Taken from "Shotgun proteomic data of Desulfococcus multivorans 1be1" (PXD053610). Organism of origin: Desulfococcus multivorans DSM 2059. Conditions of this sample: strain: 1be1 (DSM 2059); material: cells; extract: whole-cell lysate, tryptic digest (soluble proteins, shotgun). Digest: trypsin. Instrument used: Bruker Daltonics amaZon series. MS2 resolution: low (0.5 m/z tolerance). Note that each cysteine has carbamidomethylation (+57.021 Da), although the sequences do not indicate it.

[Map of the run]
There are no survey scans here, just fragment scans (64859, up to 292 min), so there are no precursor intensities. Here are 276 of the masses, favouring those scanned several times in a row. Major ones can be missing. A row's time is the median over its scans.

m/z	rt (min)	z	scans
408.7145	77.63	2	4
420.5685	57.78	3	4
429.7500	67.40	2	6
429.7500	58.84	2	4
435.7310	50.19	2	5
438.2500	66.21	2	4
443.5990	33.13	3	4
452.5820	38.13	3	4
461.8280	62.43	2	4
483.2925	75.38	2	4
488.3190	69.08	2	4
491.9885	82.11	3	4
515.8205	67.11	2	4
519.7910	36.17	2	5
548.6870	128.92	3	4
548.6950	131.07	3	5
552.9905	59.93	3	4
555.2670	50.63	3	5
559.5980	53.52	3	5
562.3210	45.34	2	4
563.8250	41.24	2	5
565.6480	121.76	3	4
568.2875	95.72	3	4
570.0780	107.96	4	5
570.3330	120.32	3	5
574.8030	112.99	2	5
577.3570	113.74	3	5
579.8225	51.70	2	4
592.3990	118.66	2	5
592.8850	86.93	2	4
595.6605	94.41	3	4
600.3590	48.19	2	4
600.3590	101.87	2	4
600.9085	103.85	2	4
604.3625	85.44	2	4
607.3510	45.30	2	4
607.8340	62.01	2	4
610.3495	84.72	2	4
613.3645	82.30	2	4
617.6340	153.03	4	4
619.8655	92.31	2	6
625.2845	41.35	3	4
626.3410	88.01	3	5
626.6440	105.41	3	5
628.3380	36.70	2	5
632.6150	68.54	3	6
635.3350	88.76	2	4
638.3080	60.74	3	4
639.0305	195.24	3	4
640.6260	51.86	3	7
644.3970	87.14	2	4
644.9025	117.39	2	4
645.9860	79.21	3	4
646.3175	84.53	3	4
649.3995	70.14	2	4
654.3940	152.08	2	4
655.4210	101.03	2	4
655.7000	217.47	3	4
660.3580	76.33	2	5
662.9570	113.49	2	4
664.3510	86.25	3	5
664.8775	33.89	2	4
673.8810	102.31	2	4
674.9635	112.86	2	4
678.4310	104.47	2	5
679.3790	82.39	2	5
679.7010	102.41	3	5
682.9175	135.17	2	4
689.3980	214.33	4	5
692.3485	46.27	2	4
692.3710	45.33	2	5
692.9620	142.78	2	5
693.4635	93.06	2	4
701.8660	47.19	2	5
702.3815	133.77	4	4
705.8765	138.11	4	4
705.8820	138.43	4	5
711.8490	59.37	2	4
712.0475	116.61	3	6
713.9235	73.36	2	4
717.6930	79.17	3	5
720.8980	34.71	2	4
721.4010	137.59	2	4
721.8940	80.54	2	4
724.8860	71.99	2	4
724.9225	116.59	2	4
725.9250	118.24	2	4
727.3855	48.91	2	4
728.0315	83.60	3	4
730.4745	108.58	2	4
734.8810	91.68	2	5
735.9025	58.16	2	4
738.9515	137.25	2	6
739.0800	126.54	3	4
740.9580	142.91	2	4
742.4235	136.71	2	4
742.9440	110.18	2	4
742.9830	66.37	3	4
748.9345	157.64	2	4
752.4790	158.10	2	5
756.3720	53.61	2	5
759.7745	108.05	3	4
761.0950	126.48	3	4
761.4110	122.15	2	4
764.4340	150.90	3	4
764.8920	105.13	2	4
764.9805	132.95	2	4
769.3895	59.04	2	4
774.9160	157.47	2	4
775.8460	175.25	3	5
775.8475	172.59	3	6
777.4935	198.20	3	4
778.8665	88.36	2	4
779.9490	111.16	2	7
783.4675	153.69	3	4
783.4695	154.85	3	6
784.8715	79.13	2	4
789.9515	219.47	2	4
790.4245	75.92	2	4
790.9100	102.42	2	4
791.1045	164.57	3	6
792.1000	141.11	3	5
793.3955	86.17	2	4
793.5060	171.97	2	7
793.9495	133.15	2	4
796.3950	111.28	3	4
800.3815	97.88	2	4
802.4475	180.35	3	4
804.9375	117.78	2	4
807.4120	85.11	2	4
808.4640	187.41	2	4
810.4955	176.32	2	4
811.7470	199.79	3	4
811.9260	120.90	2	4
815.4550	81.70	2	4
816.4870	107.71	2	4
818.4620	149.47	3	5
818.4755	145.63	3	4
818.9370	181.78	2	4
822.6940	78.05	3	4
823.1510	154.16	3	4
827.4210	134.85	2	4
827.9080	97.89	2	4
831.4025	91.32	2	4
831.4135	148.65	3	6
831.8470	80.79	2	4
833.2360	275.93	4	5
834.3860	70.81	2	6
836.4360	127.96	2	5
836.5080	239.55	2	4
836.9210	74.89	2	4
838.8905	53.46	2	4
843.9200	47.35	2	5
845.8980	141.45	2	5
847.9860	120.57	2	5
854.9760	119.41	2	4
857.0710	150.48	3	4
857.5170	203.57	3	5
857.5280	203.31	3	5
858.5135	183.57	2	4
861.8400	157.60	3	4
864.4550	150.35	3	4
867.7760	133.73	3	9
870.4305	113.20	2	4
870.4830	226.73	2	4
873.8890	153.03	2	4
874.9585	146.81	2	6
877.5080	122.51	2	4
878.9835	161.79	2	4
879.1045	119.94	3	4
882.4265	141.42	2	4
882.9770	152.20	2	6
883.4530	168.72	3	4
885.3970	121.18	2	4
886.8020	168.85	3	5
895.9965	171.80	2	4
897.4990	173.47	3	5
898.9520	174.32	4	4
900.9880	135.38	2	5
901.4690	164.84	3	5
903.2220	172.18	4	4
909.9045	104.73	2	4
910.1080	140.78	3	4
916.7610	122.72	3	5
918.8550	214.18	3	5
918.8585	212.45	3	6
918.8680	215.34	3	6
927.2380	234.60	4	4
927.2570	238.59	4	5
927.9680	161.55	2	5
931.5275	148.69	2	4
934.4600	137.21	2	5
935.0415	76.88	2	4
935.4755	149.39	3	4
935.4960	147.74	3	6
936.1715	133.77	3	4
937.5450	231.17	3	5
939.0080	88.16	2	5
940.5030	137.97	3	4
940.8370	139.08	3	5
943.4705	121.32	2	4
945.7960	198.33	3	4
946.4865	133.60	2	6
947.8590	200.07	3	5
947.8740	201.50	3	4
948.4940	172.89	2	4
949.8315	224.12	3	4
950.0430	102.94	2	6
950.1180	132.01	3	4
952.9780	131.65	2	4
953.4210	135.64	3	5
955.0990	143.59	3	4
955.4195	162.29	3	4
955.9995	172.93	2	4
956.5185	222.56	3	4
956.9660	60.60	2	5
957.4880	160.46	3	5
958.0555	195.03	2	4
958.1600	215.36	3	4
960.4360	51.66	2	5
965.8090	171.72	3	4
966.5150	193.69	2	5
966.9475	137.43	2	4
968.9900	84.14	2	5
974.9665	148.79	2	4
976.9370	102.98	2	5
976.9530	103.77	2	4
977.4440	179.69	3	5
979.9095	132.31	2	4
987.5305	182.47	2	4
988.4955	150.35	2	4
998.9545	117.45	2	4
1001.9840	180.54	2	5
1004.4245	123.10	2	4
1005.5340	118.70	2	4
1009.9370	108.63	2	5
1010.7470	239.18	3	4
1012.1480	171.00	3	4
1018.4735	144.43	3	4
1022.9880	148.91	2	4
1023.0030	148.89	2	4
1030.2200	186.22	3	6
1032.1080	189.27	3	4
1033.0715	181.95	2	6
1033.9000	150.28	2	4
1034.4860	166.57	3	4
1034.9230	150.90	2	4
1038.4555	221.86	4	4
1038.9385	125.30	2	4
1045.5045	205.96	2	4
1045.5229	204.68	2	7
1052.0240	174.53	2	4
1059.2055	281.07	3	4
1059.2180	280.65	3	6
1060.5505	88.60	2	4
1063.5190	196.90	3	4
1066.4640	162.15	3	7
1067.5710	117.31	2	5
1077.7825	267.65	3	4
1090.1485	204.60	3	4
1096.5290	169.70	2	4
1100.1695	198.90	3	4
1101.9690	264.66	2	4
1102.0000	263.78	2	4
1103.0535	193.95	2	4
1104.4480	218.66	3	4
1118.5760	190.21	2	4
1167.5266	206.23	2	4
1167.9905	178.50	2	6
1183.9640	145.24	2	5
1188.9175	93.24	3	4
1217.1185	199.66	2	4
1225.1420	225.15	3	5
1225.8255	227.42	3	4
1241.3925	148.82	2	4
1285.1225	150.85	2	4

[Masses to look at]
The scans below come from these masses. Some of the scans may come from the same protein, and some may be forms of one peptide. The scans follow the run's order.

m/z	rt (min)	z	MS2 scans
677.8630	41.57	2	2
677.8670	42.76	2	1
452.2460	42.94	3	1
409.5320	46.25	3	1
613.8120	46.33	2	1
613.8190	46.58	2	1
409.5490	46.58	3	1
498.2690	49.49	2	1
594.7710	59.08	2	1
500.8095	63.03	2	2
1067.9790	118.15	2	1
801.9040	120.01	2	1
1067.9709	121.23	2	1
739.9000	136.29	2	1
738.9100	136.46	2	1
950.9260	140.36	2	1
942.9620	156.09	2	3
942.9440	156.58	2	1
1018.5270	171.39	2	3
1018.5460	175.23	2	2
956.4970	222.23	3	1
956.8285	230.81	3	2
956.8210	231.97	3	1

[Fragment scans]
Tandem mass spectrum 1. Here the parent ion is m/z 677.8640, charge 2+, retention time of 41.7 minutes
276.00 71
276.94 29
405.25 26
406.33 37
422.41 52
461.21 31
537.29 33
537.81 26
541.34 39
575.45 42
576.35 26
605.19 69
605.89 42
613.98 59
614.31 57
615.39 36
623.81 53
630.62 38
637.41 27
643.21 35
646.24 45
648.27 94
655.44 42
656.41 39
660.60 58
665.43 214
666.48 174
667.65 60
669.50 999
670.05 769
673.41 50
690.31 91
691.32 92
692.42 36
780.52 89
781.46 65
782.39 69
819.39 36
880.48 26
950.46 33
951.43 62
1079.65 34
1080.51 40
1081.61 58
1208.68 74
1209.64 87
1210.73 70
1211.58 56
What each peak is:
422.41: y3
575.45: b5
648.27: y5-NH3
665.43: y5
673.41: b6-NH3
690.31: b6
780.52: y6
819.39: b7
950.46: y8
1079.65: y9
1080.51: b9
1208.68: b10
Peptide: FKEAVDENFKK
Confidence: very strong, 99%
Protein: Phasin (dsmv_3713, S7U7B6)

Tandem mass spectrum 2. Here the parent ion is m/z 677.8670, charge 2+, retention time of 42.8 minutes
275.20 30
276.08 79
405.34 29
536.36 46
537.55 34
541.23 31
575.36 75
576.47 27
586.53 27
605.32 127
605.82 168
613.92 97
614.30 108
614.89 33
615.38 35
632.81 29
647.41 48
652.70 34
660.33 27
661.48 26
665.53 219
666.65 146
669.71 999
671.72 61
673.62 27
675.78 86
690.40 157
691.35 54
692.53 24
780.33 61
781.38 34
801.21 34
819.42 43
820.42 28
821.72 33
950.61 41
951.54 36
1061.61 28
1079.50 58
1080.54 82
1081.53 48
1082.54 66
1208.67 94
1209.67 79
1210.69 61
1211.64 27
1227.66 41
Same precursor as scan 1. Shared peaks include scan 1's b6, b7, b9, b10, y5, y6, y8 and y9.
What each peak is:
275.20: y2
276.08: b2
536.36: y4
575.36: b5
576.47: b5 iso1
647.41: y5-H2O
665.53: y5
669.71: precursor-NH3++
690.40: b6
691.35: b6 iso1
780.33: y6
781.38: y6 iso1
819.42: b7
820.42: b7 iso1
950.61: y8
1061.61: y9-H2O
1079.50: y9
1080.54: b9
1081.53: b9 iso1
1208.67: b10
1209.67: b10 iso1
Peptide: FKEAVDENFKK
Confidence: very strong, 99%
Protein: Phasin (dsmv_3713, S7U7B6)

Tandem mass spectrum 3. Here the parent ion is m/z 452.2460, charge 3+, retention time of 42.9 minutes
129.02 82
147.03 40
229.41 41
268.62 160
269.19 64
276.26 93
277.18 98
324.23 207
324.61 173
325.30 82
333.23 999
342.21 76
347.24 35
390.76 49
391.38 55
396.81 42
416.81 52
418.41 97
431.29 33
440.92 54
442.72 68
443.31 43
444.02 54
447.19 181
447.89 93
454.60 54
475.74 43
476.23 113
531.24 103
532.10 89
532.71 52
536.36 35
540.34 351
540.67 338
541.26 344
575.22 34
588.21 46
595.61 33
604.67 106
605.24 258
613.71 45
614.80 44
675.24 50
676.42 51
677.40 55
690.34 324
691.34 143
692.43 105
The same neutral mass as scan 2, in a different charge state and at about the same time. Shared peaks include scan 2's b2, b5, b6 and y4.
What each peak is:
129.02: y1-H2O
147.03: y1
268.62: y4++
276.26: b2
324.23: y5-H2O++
333.23: y5++
390.76: y6++
475.74: y8++
476.23: b4
536.36: y4
540.34: y9++
575.22: b5
605.24: b10++
690.34: b6
691.34: b6 iso1
Peptide: FKEAVDENFKK
Confidence: very strong, 99%
Protein: Phasin (dsmv_3713, S7U7B6)

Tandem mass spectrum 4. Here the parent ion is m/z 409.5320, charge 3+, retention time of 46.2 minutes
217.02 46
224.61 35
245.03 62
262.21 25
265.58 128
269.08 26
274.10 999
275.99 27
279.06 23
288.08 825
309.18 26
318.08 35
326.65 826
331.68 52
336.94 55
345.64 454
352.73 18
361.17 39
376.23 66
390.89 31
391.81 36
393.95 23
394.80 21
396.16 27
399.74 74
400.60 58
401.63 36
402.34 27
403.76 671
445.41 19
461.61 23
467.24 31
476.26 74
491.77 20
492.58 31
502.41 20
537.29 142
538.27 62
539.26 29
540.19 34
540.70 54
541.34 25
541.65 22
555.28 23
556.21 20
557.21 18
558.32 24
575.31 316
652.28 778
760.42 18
Relative to scan 1, this peptide measures about 128.14 Da lighter. Recurring here: that scan's b5. Moved by the same mass: scan 1's y5 to 537.29 (y4 here), y6 to 652.28 (y5 here).
What each peak is:
288.08: b5++
326.65: y5++
345.64: b6++
376.23: y6++
403.76: precursor-H2O+++
537.29: y4
538.27: y4 iso1
575.31: b5
652.28: y5
Peptide: FKEAVDENFK
Confidence: very strong, 99%
Protein: Phasin (dsmv_3713, S7U7B6)

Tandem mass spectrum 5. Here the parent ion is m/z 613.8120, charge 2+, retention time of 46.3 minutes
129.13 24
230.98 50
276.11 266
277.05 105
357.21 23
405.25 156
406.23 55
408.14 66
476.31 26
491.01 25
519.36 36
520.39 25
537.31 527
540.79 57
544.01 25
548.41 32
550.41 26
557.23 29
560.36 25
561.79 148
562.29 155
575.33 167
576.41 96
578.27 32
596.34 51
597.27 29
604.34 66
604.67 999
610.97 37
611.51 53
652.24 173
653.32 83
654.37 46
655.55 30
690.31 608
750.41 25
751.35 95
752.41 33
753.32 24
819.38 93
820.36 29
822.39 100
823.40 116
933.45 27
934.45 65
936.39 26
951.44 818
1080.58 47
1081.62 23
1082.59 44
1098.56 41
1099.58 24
Same neutral mass as scan 4, in a different charge state and at about the same time. Shared peaks include scan 4's b5, y4 and y5.
What each peak is:
129.13: y1-H2O
276.11: b2
405.25: b3
406.23: b3 iso1
408.14: y3
537.31: y4
557.23: b5-H2O
575.33: b5
604.67: precursor-H2O++
652.24: y5
653.32: y5 iso1
690.31: b6
751.35: y6
752.41: y6 iso1
819.38: b7
820.36: b7 iso1
822.39: y7
934.45: y8-NH3
951.44: y8
1080.58: b9
1081.62: b9 iso1
Peptide: FKEAVDENFK
Confidence: very strong, 99%
Protein: Phasin (dsmv_3713, S7U7B6)

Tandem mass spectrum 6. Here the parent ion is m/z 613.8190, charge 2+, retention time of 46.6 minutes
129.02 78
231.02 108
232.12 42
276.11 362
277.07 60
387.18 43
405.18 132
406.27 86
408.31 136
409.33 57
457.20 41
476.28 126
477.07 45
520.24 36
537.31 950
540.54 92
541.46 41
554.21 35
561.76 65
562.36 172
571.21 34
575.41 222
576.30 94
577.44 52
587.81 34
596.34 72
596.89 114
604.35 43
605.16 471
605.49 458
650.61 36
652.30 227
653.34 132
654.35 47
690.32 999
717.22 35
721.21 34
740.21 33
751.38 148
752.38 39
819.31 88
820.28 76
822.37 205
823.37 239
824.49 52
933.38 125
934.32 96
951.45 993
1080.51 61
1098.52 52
The same precursor as scan 5 and at about the same time. Shared peaks include that scan's b7, b9, y3, y4, y5, y6, y7 and y8.
What each peak is:
129.02: y1-H2O
276.11: b2
387.18: b3-H2O
405.18: b3
408.31: y3
476.28: b4
520.24: y4-NH3
537.31: y4
540.54: y9++
575.41: b5
576.30: b5 iso1
605.16: precursor-H2O++
652.30: y5
690.32: b6
751.38: y6
752.38: y6 iso1
819.31: b7
822.37: y7
933.38: b8
951.45: y8
1080.51: b9
Peptide: FKEAVDENFK
Confidence: very strong, 99%
Protein: Phasin (dsmv_3713, S7U7B6)

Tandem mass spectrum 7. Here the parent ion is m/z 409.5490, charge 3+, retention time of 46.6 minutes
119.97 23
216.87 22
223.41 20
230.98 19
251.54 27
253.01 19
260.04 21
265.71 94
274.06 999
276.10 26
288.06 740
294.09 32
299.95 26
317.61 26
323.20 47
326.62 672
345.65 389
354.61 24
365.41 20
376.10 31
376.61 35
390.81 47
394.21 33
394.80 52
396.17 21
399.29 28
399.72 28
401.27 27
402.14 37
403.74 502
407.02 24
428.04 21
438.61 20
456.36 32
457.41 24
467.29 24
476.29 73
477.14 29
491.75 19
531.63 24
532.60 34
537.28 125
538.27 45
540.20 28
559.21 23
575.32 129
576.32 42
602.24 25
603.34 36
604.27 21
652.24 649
The same neutral mass as scan 6, at another charge and at about the same time. Shared peaks include scan 6's b5, y4 and y5.
What each peak is:
288.06: b5++
294.09: y2
326.62: y5++
345.65: b6++
403.74: precursor-H2O+++
537.28: y4
538.27: y4 iso1
575.32: b5
576.32: b5 iso1
652.24: y5
Peptide: FKEAVDENFK
Confidence: very strong, 99%
Protein: Phasin (dsmv_3713, S7U7B6)

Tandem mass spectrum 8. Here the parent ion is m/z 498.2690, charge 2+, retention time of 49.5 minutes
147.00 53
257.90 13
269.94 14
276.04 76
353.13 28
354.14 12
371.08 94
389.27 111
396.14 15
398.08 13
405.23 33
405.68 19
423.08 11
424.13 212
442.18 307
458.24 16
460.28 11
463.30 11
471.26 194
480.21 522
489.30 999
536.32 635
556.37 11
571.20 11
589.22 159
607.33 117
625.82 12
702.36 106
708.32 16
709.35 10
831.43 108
What each peak is:
147.00: y1
276.04: y2
371.08: b4-H2O or y3-H2O
389.27: y3
405.23: y7++
442.18: b5-H2O
489.30: precursor-H2O++
536.32: y4
589.22: b6-H2O
607.33: y5 or b6
702.36: b7-H2O
831.43: b8-H2O
Peptide: EGTTAFLEK
Confidence: very strong, 98%
Protein: Enoyl-CoA hydratase/isomerase (dsmv_0918, S7U6C0)

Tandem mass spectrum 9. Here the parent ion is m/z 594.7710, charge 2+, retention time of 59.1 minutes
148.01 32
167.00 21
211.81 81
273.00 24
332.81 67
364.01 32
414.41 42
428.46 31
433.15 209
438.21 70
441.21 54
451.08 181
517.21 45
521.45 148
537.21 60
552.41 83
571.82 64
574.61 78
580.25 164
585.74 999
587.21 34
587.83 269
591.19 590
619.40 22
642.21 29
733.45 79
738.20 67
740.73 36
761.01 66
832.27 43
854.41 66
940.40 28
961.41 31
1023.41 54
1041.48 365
What each peak is:
148.01: y1
364.01: y3
433.15: y4-H2O
451.08: y4
521.45: b9++
580.25: y5-H2O
585.74: precursor-H2O++
591.19: b5
738.20: b6
832.27: y7
940.40: b8
961.41: y8
1023.41: b9-H2O
1041.48: b9
Peptide: KVEAYFSDTE
Confidence: very strong, 99%
Protein: Phasin (dsmv_3713, S7U7B6)

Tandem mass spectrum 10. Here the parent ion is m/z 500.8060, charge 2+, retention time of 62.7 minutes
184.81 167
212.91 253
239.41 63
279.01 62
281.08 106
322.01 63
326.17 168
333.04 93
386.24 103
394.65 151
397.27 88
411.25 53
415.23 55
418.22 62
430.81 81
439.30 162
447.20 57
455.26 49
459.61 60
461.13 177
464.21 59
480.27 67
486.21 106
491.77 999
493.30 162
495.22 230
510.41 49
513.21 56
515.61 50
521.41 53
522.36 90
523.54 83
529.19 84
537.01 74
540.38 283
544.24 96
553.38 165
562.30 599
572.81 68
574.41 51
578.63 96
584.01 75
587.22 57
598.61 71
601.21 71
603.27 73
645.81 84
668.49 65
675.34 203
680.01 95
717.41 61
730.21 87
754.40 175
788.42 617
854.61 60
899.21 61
What each peak is:
326.17: b3
333.04: y3
394.65: y8++
411.25: a4
439.30: b4
461.13: y5
491.77: precursor-H2O++
522.36: b5-H2O
540.38: b5
544.24: y6-H2O
562.30: y6
668.49: b7
675.34: y7
788.42: y8
854.61: b9
Peptide: VLILTGAGEK
Confidence: very strong, 99%
Protein: Enoyl-CoA hydratase/isomerase (dsmv_0918, S7U6C0)

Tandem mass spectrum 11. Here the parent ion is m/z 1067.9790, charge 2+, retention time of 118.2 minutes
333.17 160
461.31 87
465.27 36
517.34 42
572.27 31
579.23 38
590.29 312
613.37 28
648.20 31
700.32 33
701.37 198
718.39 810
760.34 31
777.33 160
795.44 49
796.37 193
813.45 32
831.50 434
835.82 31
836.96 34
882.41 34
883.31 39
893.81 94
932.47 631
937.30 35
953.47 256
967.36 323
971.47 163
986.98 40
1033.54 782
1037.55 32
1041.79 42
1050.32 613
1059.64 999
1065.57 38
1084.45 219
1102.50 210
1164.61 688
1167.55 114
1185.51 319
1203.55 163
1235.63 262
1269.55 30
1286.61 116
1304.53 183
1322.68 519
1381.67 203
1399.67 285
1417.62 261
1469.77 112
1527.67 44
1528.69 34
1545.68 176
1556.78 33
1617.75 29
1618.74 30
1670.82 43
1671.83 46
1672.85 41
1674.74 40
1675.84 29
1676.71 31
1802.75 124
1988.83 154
What each peak is:
333.17: y3
461.31: y4
465.27: b4
517.34: y9++
572.27: y5-H2O
579.23: b5
590.29: y5
648.20: b6-H2O
700.32: y6-H2O
701.37: y6-NH3
718.39: y6
795.44: b7-H2O
796.37: b7-NH3
831.50: y7
835.82: y15++
882.41: b8-H2O
883.31: b8-NH3
893.81: y16++
932.47: y8
953.47: b9-H2O
967.36: y17++
971.47: b9
1033.54: y9
1084.45: b10-H2O
1102.50: b10
1164.61: y10
1185.51: b11-H2O
1203.55: b11
1235.63: y11
1286.61: b12-H2O
1304.53: b12
1322.68: y12
1399.67: b13-H2O
1417.62: b13
1469.77: y13
1527.67: b14-H2O
1545.68: b14
1556.78: y14
1670.82: y15
1671.83: y15 iso1
1674.74: b15
1675.84: b15 iso1
1802.75: b16
1988.83: b18
Peptide: TTFDNSFSAMTTLQEQGEK
Confidence: very strong, 99%
Protein: Phasin (dsmv_3713, S7U7B6)

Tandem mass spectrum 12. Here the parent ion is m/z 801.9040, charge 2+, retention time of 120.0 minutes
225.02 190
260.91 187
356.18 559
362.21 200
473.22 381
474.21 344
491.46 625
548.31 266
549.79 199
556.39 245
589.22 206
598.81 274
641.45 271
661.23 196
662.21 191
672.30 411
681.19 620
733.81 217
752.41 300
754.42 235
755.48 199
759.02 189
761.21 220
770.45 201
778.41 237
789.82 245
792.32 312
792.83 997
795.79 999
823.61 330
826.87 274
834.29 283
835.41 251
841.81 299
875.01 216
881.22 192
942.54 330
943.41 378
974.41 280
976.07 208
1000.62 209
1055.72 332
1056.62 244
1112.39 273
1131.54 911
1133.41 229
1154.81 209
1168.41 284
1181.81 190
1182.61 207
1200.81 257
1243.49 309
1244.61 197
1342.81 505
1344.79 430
What each peak is:
473.22: y4-H2O
491.46: y4
548.31: y5
661.23: y6
672.30: y13++
792.83: precursor-H2O++
942.54: b9
974.41: y9
1055.72: b10
1056.62: b10 iso1
1243.49: b12
1244.61: b12 iso1
1342.81: y13
Peptide: M(+15.99)IPAAEALEIGMVNK
Confidence: very strong, 98%
Protein: Enoyl-CoA hydratase/isomerase (dsmv_0918, S7U6C0)

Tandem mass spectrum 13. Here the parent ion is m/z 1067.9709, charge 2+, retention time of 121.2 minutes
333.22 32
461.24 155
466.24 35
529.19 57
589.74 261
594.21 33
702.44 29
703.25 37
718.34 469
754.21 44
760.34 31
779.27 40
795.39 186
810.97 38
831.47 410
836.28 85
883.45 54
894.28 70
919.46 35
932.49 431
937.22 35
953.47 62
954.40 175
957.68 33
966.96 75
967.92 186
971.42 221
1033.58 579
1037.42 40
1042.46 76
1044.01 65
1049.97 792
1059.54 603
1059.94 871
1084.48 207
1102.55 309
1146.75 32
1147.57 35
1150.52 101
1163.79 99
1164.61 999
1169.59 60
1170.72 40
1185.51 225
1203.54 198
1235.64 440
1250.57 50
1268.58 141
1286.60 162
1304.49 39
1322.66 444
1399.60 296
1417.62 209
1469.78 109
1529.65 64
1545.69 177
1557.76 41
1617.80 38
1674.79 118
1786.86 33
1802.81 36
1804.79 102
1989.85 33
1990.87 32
The same precursor as scan 11, but 3 min later. The peaks in common include scan 11's y8, y9, y10, y11, y12, y13, y15++ and y17++.
What each peak is:
333.22: y3
461.24: y4
718.34: y6
795.39: b7-H2O
831.47: y7
836.28: y15++
883.45: b8-NH3
932.49: y8
953.47: b9-H2O
954.40: b9-NH3
966.96: y17++
971.42: b9
1033.58: y9
1059.94: precursor-NH3++
1084.48: b10-H2O
1102.55: b10
1147.57: y10-NH3
1164.61: y10
1185.51: b11-H2O
1203.54: b11
1235.64: y11
1286.60: b12-H2O
1304.49: b12
1322.66: y12
1399.60: b13-H2O
1417.62: b13
1469.78: y13
1545.69: b14
1674.79: b15
1802.81: b16
Peptide: TTFDNSFSAMTTLQEQGEK
Confidence: very strong, 99%
Protein: Phasin (dsmv_3713, S7U7B6)

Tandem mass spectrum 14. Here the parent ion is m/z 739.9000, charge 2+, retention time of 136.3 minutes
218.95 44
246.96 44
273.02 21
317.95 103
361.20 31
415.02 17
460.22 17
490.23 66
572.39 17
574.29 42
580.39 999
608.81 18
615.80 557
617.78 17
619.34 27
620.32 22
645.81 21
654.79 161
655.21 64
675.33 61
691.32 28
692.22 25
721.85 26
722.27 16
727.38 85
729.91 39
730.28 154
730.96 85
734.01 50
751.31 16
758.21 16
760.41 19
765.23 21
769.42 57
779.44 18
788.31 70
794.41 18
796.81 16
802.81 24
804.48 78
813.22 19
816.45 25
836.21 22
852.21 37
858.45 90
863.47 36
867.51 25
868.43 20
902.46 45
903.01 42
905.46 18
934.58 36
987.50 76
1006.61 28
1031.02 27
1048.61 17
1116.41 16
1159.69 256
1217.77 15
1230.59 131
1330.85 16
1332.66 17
What each peak is:
246.96: b2
317.95: b3
361.20: y3
490.23: y4
580.39: y10++
615.80: y11++
619.34: y5
727.38: b7
729.91: precursor-H2O++
858.45: b8
863.47: y7
934.58: y8
987.50: b9
1159.69: y10
1230.59: y11
Peptide: VFAPQALMEETLK with an M+2 precursor
Confidence: very strong, 99%
Protein: Enoyl-CoA hydratase/isomerase (dsmv_0918, S7U6C0)

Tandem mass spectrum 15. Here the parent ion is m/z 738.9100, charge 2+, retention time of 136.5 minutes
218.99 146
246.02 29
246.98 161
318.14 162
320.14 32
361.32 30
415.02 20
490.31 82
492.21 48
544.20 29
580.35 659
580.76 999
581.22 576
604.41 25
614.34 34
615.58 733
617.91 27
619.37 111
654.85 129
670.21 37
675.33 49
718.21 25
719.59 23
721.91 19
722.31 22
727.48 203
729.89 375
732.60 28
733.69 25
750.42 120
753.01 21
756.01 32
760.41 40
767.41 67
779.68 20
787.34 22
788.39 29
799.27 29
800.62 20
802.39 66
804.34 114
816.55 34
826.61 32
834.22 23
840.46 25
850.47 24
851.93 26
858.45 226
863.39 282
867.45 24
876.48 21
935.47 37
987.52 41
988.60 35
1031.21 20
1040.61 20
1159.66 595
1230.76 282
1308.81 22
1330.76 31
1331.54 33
What each peak is:
246.98: b2
318.14: b3
361.32: y3
490.31: y4
580.76: y10++
614.34: b6
615.58: y11++
619.37: y5
727.48: b7
729.89: precursor-H2O++
750.42: y6
840.46: b8-H2O
858.45: b8
863.39: y7
987.52: b9
1159.66: y10
1230.76: y11
1330.76: b12
Peptide: VFAPQALMEETLK
Confidence: very strong, 99%
Protein: Enoyl-CoA hydratase/isomerase (dsmv_0918, S7U6C0)

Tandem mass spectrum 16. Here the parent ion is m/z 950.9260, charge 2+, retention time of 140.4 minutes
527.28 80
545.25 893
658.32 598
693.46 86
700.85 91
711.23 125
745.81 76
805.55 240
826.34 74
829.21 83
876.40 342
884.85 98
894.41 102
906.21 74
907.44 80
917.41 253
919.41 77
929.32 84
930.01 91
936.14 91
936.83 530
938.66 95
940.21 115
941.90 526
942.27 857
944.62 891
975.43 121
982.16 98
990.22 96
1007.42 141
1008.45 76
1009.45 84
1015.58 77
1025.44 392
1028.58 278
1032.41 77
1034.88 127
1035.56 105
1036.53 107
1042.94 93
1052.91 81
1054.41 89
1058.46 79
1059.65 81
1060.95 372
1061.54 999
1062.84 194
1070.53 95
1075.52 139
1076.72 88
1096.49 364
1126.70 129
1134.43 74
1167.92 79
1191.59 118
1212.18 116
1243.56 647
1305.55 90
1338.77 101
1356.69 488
What each peak is:
527.28: y5-H2O
545.25: y5
658.32: y6
711.23: b6
805.55: y7
826.34: b7
876.40: y8
942.27: precursor-H2O++
1007.42: b9-H2O
1025.44: b9
1058.46: y10-NH3
1075.52: y10
1076.72: y10 iso1
1096.49: b10
1243.56: b11
1356.69: b12
Peptide: MM(+15.99)TAFLDQAAFLPDEGK
Confidence: weak, 45%
Next best: M(+15.99)MTAFLDQAAFLPDEGK (weak, 45%)
Too few site-determining ions to place the modification firmly.
Protein: Phasin (dsmv_3713, S7U7B6)

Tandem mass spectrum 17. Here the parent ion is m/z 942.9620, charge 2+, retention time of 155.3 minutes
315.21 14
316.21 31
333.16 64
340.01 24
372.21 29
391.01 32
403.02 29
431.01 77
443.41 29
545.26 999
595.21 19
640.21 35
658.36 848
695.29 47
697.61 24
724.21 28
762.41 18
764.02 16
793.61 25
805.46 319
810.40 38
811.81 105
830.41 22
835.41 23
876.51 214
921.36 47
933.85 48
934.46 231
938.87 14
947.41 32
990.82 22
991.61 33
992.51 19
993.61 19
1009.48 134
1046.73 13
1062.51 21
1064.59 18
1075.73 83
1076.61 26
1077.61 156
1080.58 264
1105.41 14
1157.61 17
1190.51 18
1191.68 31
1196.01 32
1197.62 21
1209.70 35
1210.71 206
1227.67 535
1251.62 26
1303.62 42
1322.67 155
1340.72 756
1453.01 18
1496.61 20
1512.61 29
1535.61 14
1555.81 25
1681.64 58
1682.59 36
What each peak is:
315.21: y3-H2O
316.21: y3-NH3
333.16: y3
545.26: y5
658.36: y6
695.29: b6
805.46: y7
810.40: b7
811.81: y15++
876.51: y8
921.36: b8-NH3
947.41: y9
991.61: b9-H2O
1009.48: b9
1062.51: b10-H2O
1075.73: y10
1076.61: y10 iso1
1080.58: b10
1209.70: b11-H2O
1210.71: b11-NH3
1227.67: b11
1303.62: y12
1322.67: b12-H2O
1340.72: b12
Peptide: MMTAFLDQAAFLPDEGK
Confidence: very strong, 99%
Protein: Phasin (dsmv_3713, S7U7B6)

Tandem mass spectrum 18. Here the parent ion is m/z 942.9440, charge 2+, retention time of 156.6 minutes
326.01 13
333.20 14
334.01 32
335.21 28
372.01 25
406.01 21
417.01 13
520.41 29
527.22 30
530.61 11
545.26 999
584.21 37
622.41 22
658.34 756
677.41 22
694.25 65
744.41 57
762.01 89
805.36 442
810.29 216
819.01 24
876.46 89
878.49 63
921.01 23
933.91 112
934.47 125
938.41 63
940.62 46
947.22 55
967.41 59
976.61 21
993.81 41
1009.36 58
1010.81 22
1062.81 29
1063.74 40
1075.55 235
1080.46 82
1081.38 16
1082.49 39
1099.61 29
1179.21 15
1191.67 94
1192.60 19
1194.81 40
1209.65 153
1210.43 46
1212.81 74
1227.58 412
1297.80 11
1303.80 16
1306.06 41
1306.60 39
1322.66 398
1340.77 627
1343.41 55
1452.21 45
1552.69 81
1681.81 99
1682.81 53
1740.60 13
Same precursor as scan 17. Shared peaks include that scan's b11, b12, y3, y5, y6, y7, y8 and y10.
What each peak is:
333.20: y3
527.22: y5-H2O
545.26: y5
658.34: y6
677.41: b6-H2O
805.36: y7
810.29: b7
876.46: y8
933.91: precursor-H2O++
938.41: b8
1009.36: b9
1075.55: y10
1080.46: b10
1081.38: b10 iso1
1209.65: b11-H2O
1227.58: b11
1322.66: b12-H2O
1340.77: b12
1552.69: b14
1681.81: b15
1682.81: b15 iso1
Peptide: MMTAFLDQAAFLPDEGK
Confidence: very strong, 99%
Protein: Phasin (dsmv_3713, S7U7B6)

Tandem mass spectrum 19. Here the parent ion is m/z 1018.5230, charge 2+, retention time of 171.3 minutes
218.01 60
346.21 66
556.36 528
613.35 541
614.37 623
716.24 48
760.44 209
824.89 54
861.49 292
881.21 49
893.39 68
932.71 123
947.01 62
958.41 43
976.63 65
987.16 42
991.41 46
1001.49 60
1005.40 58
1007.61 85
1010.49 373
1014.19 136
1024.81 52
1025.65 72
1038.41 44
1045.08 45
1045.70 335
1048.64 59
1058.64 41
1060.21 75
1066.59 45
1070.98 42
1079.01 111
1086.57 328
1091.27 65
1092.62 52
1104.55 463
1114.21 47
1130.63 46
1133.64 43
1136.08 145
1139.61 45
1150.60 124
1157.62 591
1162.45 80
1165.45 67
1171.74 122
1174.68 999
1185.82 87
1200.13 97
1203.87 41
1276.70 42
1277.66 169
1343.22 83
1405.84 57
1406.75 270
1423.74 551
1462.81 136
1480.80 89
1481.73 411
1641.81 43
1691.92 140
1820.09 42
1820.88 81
What each peak is:
346.21: y3
556.36: y5
613.35: y6
760.44: y7
861.49: y8
932.71: y9
991.41: b10
1010.49: precursor-NH3++
1045.70: y10
1086.57: b11-H2O
1104.55: b11
1157.62: b12-H2O or y11-NH3
1174.68: y11
1276.70: b13
1405.84: b14-H2O
1423.74: b14
1462.81: b15-H2O
1480.80: b15
Peptide: SFVAGADITELATFGPLQAK
Confidence: strong, 90%
Protein: Enoyl-CoA hydratase/isomerase (dsmv_0918, S7U6C0)

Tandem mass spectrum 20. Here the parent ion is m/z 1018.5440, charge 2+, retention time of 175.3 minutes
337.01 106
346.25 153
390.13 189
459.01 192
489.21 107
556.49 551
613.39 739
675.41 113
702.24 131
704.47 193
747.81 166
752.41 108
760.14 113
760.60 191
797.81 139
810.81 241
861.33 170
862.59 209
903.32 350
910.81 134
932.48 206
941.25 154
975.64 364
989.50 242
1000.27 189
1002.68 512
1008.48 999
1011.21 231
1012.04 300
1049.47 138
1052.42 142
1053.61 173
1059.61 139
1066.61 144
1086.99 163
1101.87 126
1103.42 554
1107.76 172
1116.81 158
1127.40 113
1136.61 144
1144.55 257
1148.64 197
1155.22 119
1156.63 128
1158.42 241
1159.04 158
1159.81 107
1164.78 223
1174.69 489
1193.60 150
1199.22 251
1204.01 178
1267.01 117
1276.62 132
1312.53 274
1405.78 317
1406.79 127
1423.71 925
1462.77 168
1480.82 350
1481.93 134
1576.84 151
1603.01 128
Same precursor as scan 19, but 4 min later. Recurring here: scan 19's b15, y3, y5, y6, y7, y8, y9 and y11.
What each peak is:
346.25: y3
556.49: y5
613.39: y6
752.41: y14++
760.60: y7
861.33: y8
862.59: b9
932.48: y9
1156.63: y11-H2O
1174.69: y11
1276.62: b13
1405.78: b14-H2O
1406.79: b14-H2O iso1
1423.71: b14
1462.77: b15-H2O
1480.82: b15
1481.93: b15 iso1
Peptide: SFVAGADITELATFGPLQAK
Confidence: strong, 90%
Protein: Enoyl-CoA hydratase/isomerase (dsmv_0918, S7U6C0)

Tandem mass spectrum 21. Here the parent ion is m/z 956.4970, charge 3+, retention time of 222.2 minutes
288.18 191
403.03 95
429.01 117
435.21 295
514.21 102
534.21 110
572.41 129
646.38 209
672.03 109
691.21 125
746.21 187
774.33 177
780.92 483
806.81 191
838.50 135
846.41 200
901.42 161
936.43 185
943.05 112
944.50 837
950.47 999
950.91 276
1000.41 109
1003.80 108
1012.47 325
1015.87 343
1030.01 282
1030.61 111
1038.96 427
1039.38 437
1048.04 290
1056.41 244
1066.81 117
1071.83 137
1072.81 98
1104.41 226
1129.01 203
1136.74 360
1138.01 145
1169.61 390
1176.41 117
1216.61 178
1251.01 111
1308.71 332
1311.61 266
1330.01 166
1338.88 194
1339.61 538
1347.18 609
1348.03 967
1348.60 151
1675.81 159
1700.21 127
What each peak is:
288.18: y2
403.03: y3
514.21: y4-H2O
646.38: y5
774.33: y6
838.50: b9
846.41: b17++
901.42: y16++
950.47: precursor-H2O+++
1012.47: b20++
1015.87: y18++
1066.81: b11
1071.83: y19++
1176.41: y10
1308.71: b13
1347.18: b26++
Peptide: ALNALNGALLDELAQALDDTAQNEDIR
Confidence: strong, 90%
Protein: Enoyl-CoA hydratase/isomerase (dsmv_0918, S7U6C0)

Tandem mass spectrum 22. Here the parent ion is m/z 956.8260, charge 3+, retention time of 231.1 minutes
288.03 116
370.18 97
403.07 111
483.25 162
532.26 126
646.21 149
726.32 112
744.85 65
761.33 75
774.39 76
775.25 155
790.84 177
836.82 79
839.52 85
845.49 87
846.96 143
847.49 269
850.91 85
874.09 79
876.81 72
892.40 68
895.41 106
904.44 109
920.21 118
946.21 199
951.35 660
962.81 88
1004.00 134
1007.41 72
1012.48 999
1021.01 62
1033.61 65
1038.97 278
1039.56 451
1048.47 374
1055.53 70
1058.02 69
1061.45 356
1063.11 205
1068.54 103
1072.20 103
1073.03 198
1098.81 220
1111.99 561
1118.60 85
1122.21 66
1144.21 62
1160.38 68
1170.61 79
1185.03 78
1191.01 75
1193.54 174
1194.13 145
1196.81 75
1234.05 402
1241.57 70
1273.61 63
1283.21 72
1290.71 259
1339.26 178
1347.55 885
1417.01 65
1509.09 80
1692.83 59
Compared with scan 21, this peptide measures about 0.99 Da heavier. Recurring here: that scan's b20++, b26++, y2, y3, y5, y6 and y19++.
What each peak is:
288.03: y2
370.18: b4
403.07: y3
483.25: b5
532.26: y4
646.21: y5
726.32: b8
744.85: y13++
774.39: y6
790.84: b16++
836.82: y15++
839.52: b9
845.49: y7
846.96: b17++
892.40: y16-H2O++
895.41: b18-H2O++
904.44: b18++
1004.00: b20-H2O++ or b20-NH3++
1012.48: b20++
1038.97: b21-H2O++
1048.47: b21++
1061.45: y9
1063.11: y19-H2O++
1072.20: y19++
1111.99: b22++
1193.54: y22++
1234.05: b24++
1347.55: b26++
1692.83: b17
Peptide: ALNALN(+0.98)GALLDELAQALDDTAQNEDIR
Confidence: strong, 95%
Protein: Enoyl-CoA hydratase/isomerase (dsmv_0918, S7U6C0)

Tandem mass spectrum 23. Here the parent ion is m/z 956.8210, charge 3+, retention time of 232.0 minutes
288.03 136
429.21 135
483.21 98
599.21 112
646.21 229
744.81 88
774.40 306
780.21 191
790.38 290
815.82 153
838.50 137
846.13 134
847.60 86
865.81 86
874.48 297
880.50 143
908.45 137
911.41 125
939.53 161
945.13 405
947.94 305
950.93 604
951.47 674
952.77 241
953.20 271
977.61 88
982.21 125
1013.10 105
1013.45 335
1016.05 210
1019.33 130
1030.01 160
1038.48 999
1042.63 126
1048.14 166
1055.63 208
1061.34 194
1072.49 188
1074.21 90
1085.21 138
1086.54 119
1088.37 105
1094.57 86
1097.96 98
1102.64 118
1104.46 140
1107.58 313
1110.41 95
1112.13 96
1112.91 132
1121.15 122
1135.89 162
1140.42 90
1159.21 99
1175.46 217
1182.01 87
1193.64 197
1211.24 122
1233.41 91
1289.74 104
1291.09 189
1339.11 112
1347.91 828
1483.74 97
The same precursor as scan 22. Recurring here: that scan's b26++, y2, y5, y6, y9, y13++, y19++ and y22++.
What each peak is:
288.03: y2
483.21: b5
646.21: y5
744.81: y13++
774.40: y6
780.21: y14++
790.38: b16++
950.93: precursor-H2O+++
953.20: b19-H2O++
1048.14: b21++
1061.34: y9
1072.49: y19++
1107.58: y20++
1112.13: b22++
1135.89: y21++
1193.64: y22++
1289.74: y11
1291.09: b25++
1347.91: b26++
Peptide: ALNALN(+0.98)GALLDELAQALDDTAQNEDIR
Confidence: weak, 60%
Next best: ALNALNGALLDELAQ(+0.98)ALDDTAQNEDIR (very weak, 25%)
Protein: Enoyl-CoA hydratase/isomerase (dsmv_0918, S7U6C0)

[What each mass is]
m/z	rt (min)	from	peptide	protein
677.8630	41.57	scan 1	FKEAVDENFKK	Phasin (S7U7B6)
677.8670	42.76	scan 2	FKEAVDENFKK	Phasin (S7U7B6)
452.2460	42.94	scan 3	FKEAVDENFKK	Phasin (S7U7B6)
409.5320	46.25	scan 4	FKEAVDENFK	Phasin (S7U7B6)
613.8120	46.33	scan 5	FKEAVDENFK	Phasin (S7U7B6)
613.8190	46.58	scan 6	FKEAVDENFK	Phasin (S7U7B6)
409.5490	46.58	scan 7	FKEAVDENFK	Phasin (S7U7B6)
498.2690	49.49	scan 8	EGTTAFLEK	Enoyl-CoA hydratase/isomerase (S7U6C0)
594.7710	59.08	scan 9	KVEAYFSDTE	Phasin (S7U7B6)
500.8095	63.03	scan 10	VLILTGAGEK	Enoyl-CoA hydratase/isomerase (S7U6C0)
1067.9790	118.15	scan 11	TTFDNSFSAMTTLQEQGEK	Phasin (S7U7B6)
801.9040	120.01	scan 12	M(+15.99)IPAAEALEIGMVNK	Enoyl-CoA hydratase/isomerase (S7U6C0)
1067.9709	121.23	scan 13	TTFDNSFSAMTTLQEQGEK	Phasin (S7U7B6)
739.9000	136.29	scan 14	VFAPQALMEETLK with an M+2 precursor	Enoyl-CoA hydratase/isomerase (S7U6C0)
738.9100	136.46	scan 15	VFAPQALMEETLK	Enoyl-CoA hydratase/isomerase (S7U6C0)
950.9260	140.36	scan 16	MM(+15.99)TAFLDQAAFLPDEGK (site uncertain)	Phasin (S7U7B6)
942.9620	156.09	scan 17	MMTAFLDQAAFLPDEGK	Phasin (S7U7B6)
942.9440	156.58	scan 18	MMTAFLDQAAFLPDEGK	Phasin (S7U7B6)
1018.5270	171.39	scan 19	SFVAGADITELATFGPLQAK	Enoyl-CoA hydratase/isomerase (S7U6C0)
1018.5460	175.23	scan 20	SFVAGADITELATFGPLQAK	Enoyl-CoA hydratase/isomerase (S7U6C0)
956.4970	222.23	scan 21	ALNALNGALLDELAQALDDTAQNEDIR	Enoyl-CoA hydratase/isomerase (S7U6C0)
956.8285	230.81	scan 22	ALNALN(+0.98)GALLDELAQALDDTAQNEDIR	Enoyl-CoA hydratase/isomerase (S7U6C0)
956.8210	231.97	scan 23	ALNALN(+0.98)GALLDELAQALDDTAQNEDIR (uncertain)	Enoyl-CoA hydratase/isomerase (S7U6C0)

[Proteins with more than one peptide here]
- Scans 1, 2, 3, 4, 5, 6, 7, 9, 11, 13, 16, 17 and 18: 5 peptides of Phasin (dsmv_3713, S7U7B6). These scans cover residues 17-52 and 69-88 of its 88 residues.
- Scans 8, 10, 12, 14, 15, 19, 20, 21, 22 and 23: 6 peptides of Enoyl-CoA hydratase/isomerase (dsmv_0918, S7U6C0). These scans cover residues 24-80, 167-194 and 244-252 of its 262 residues.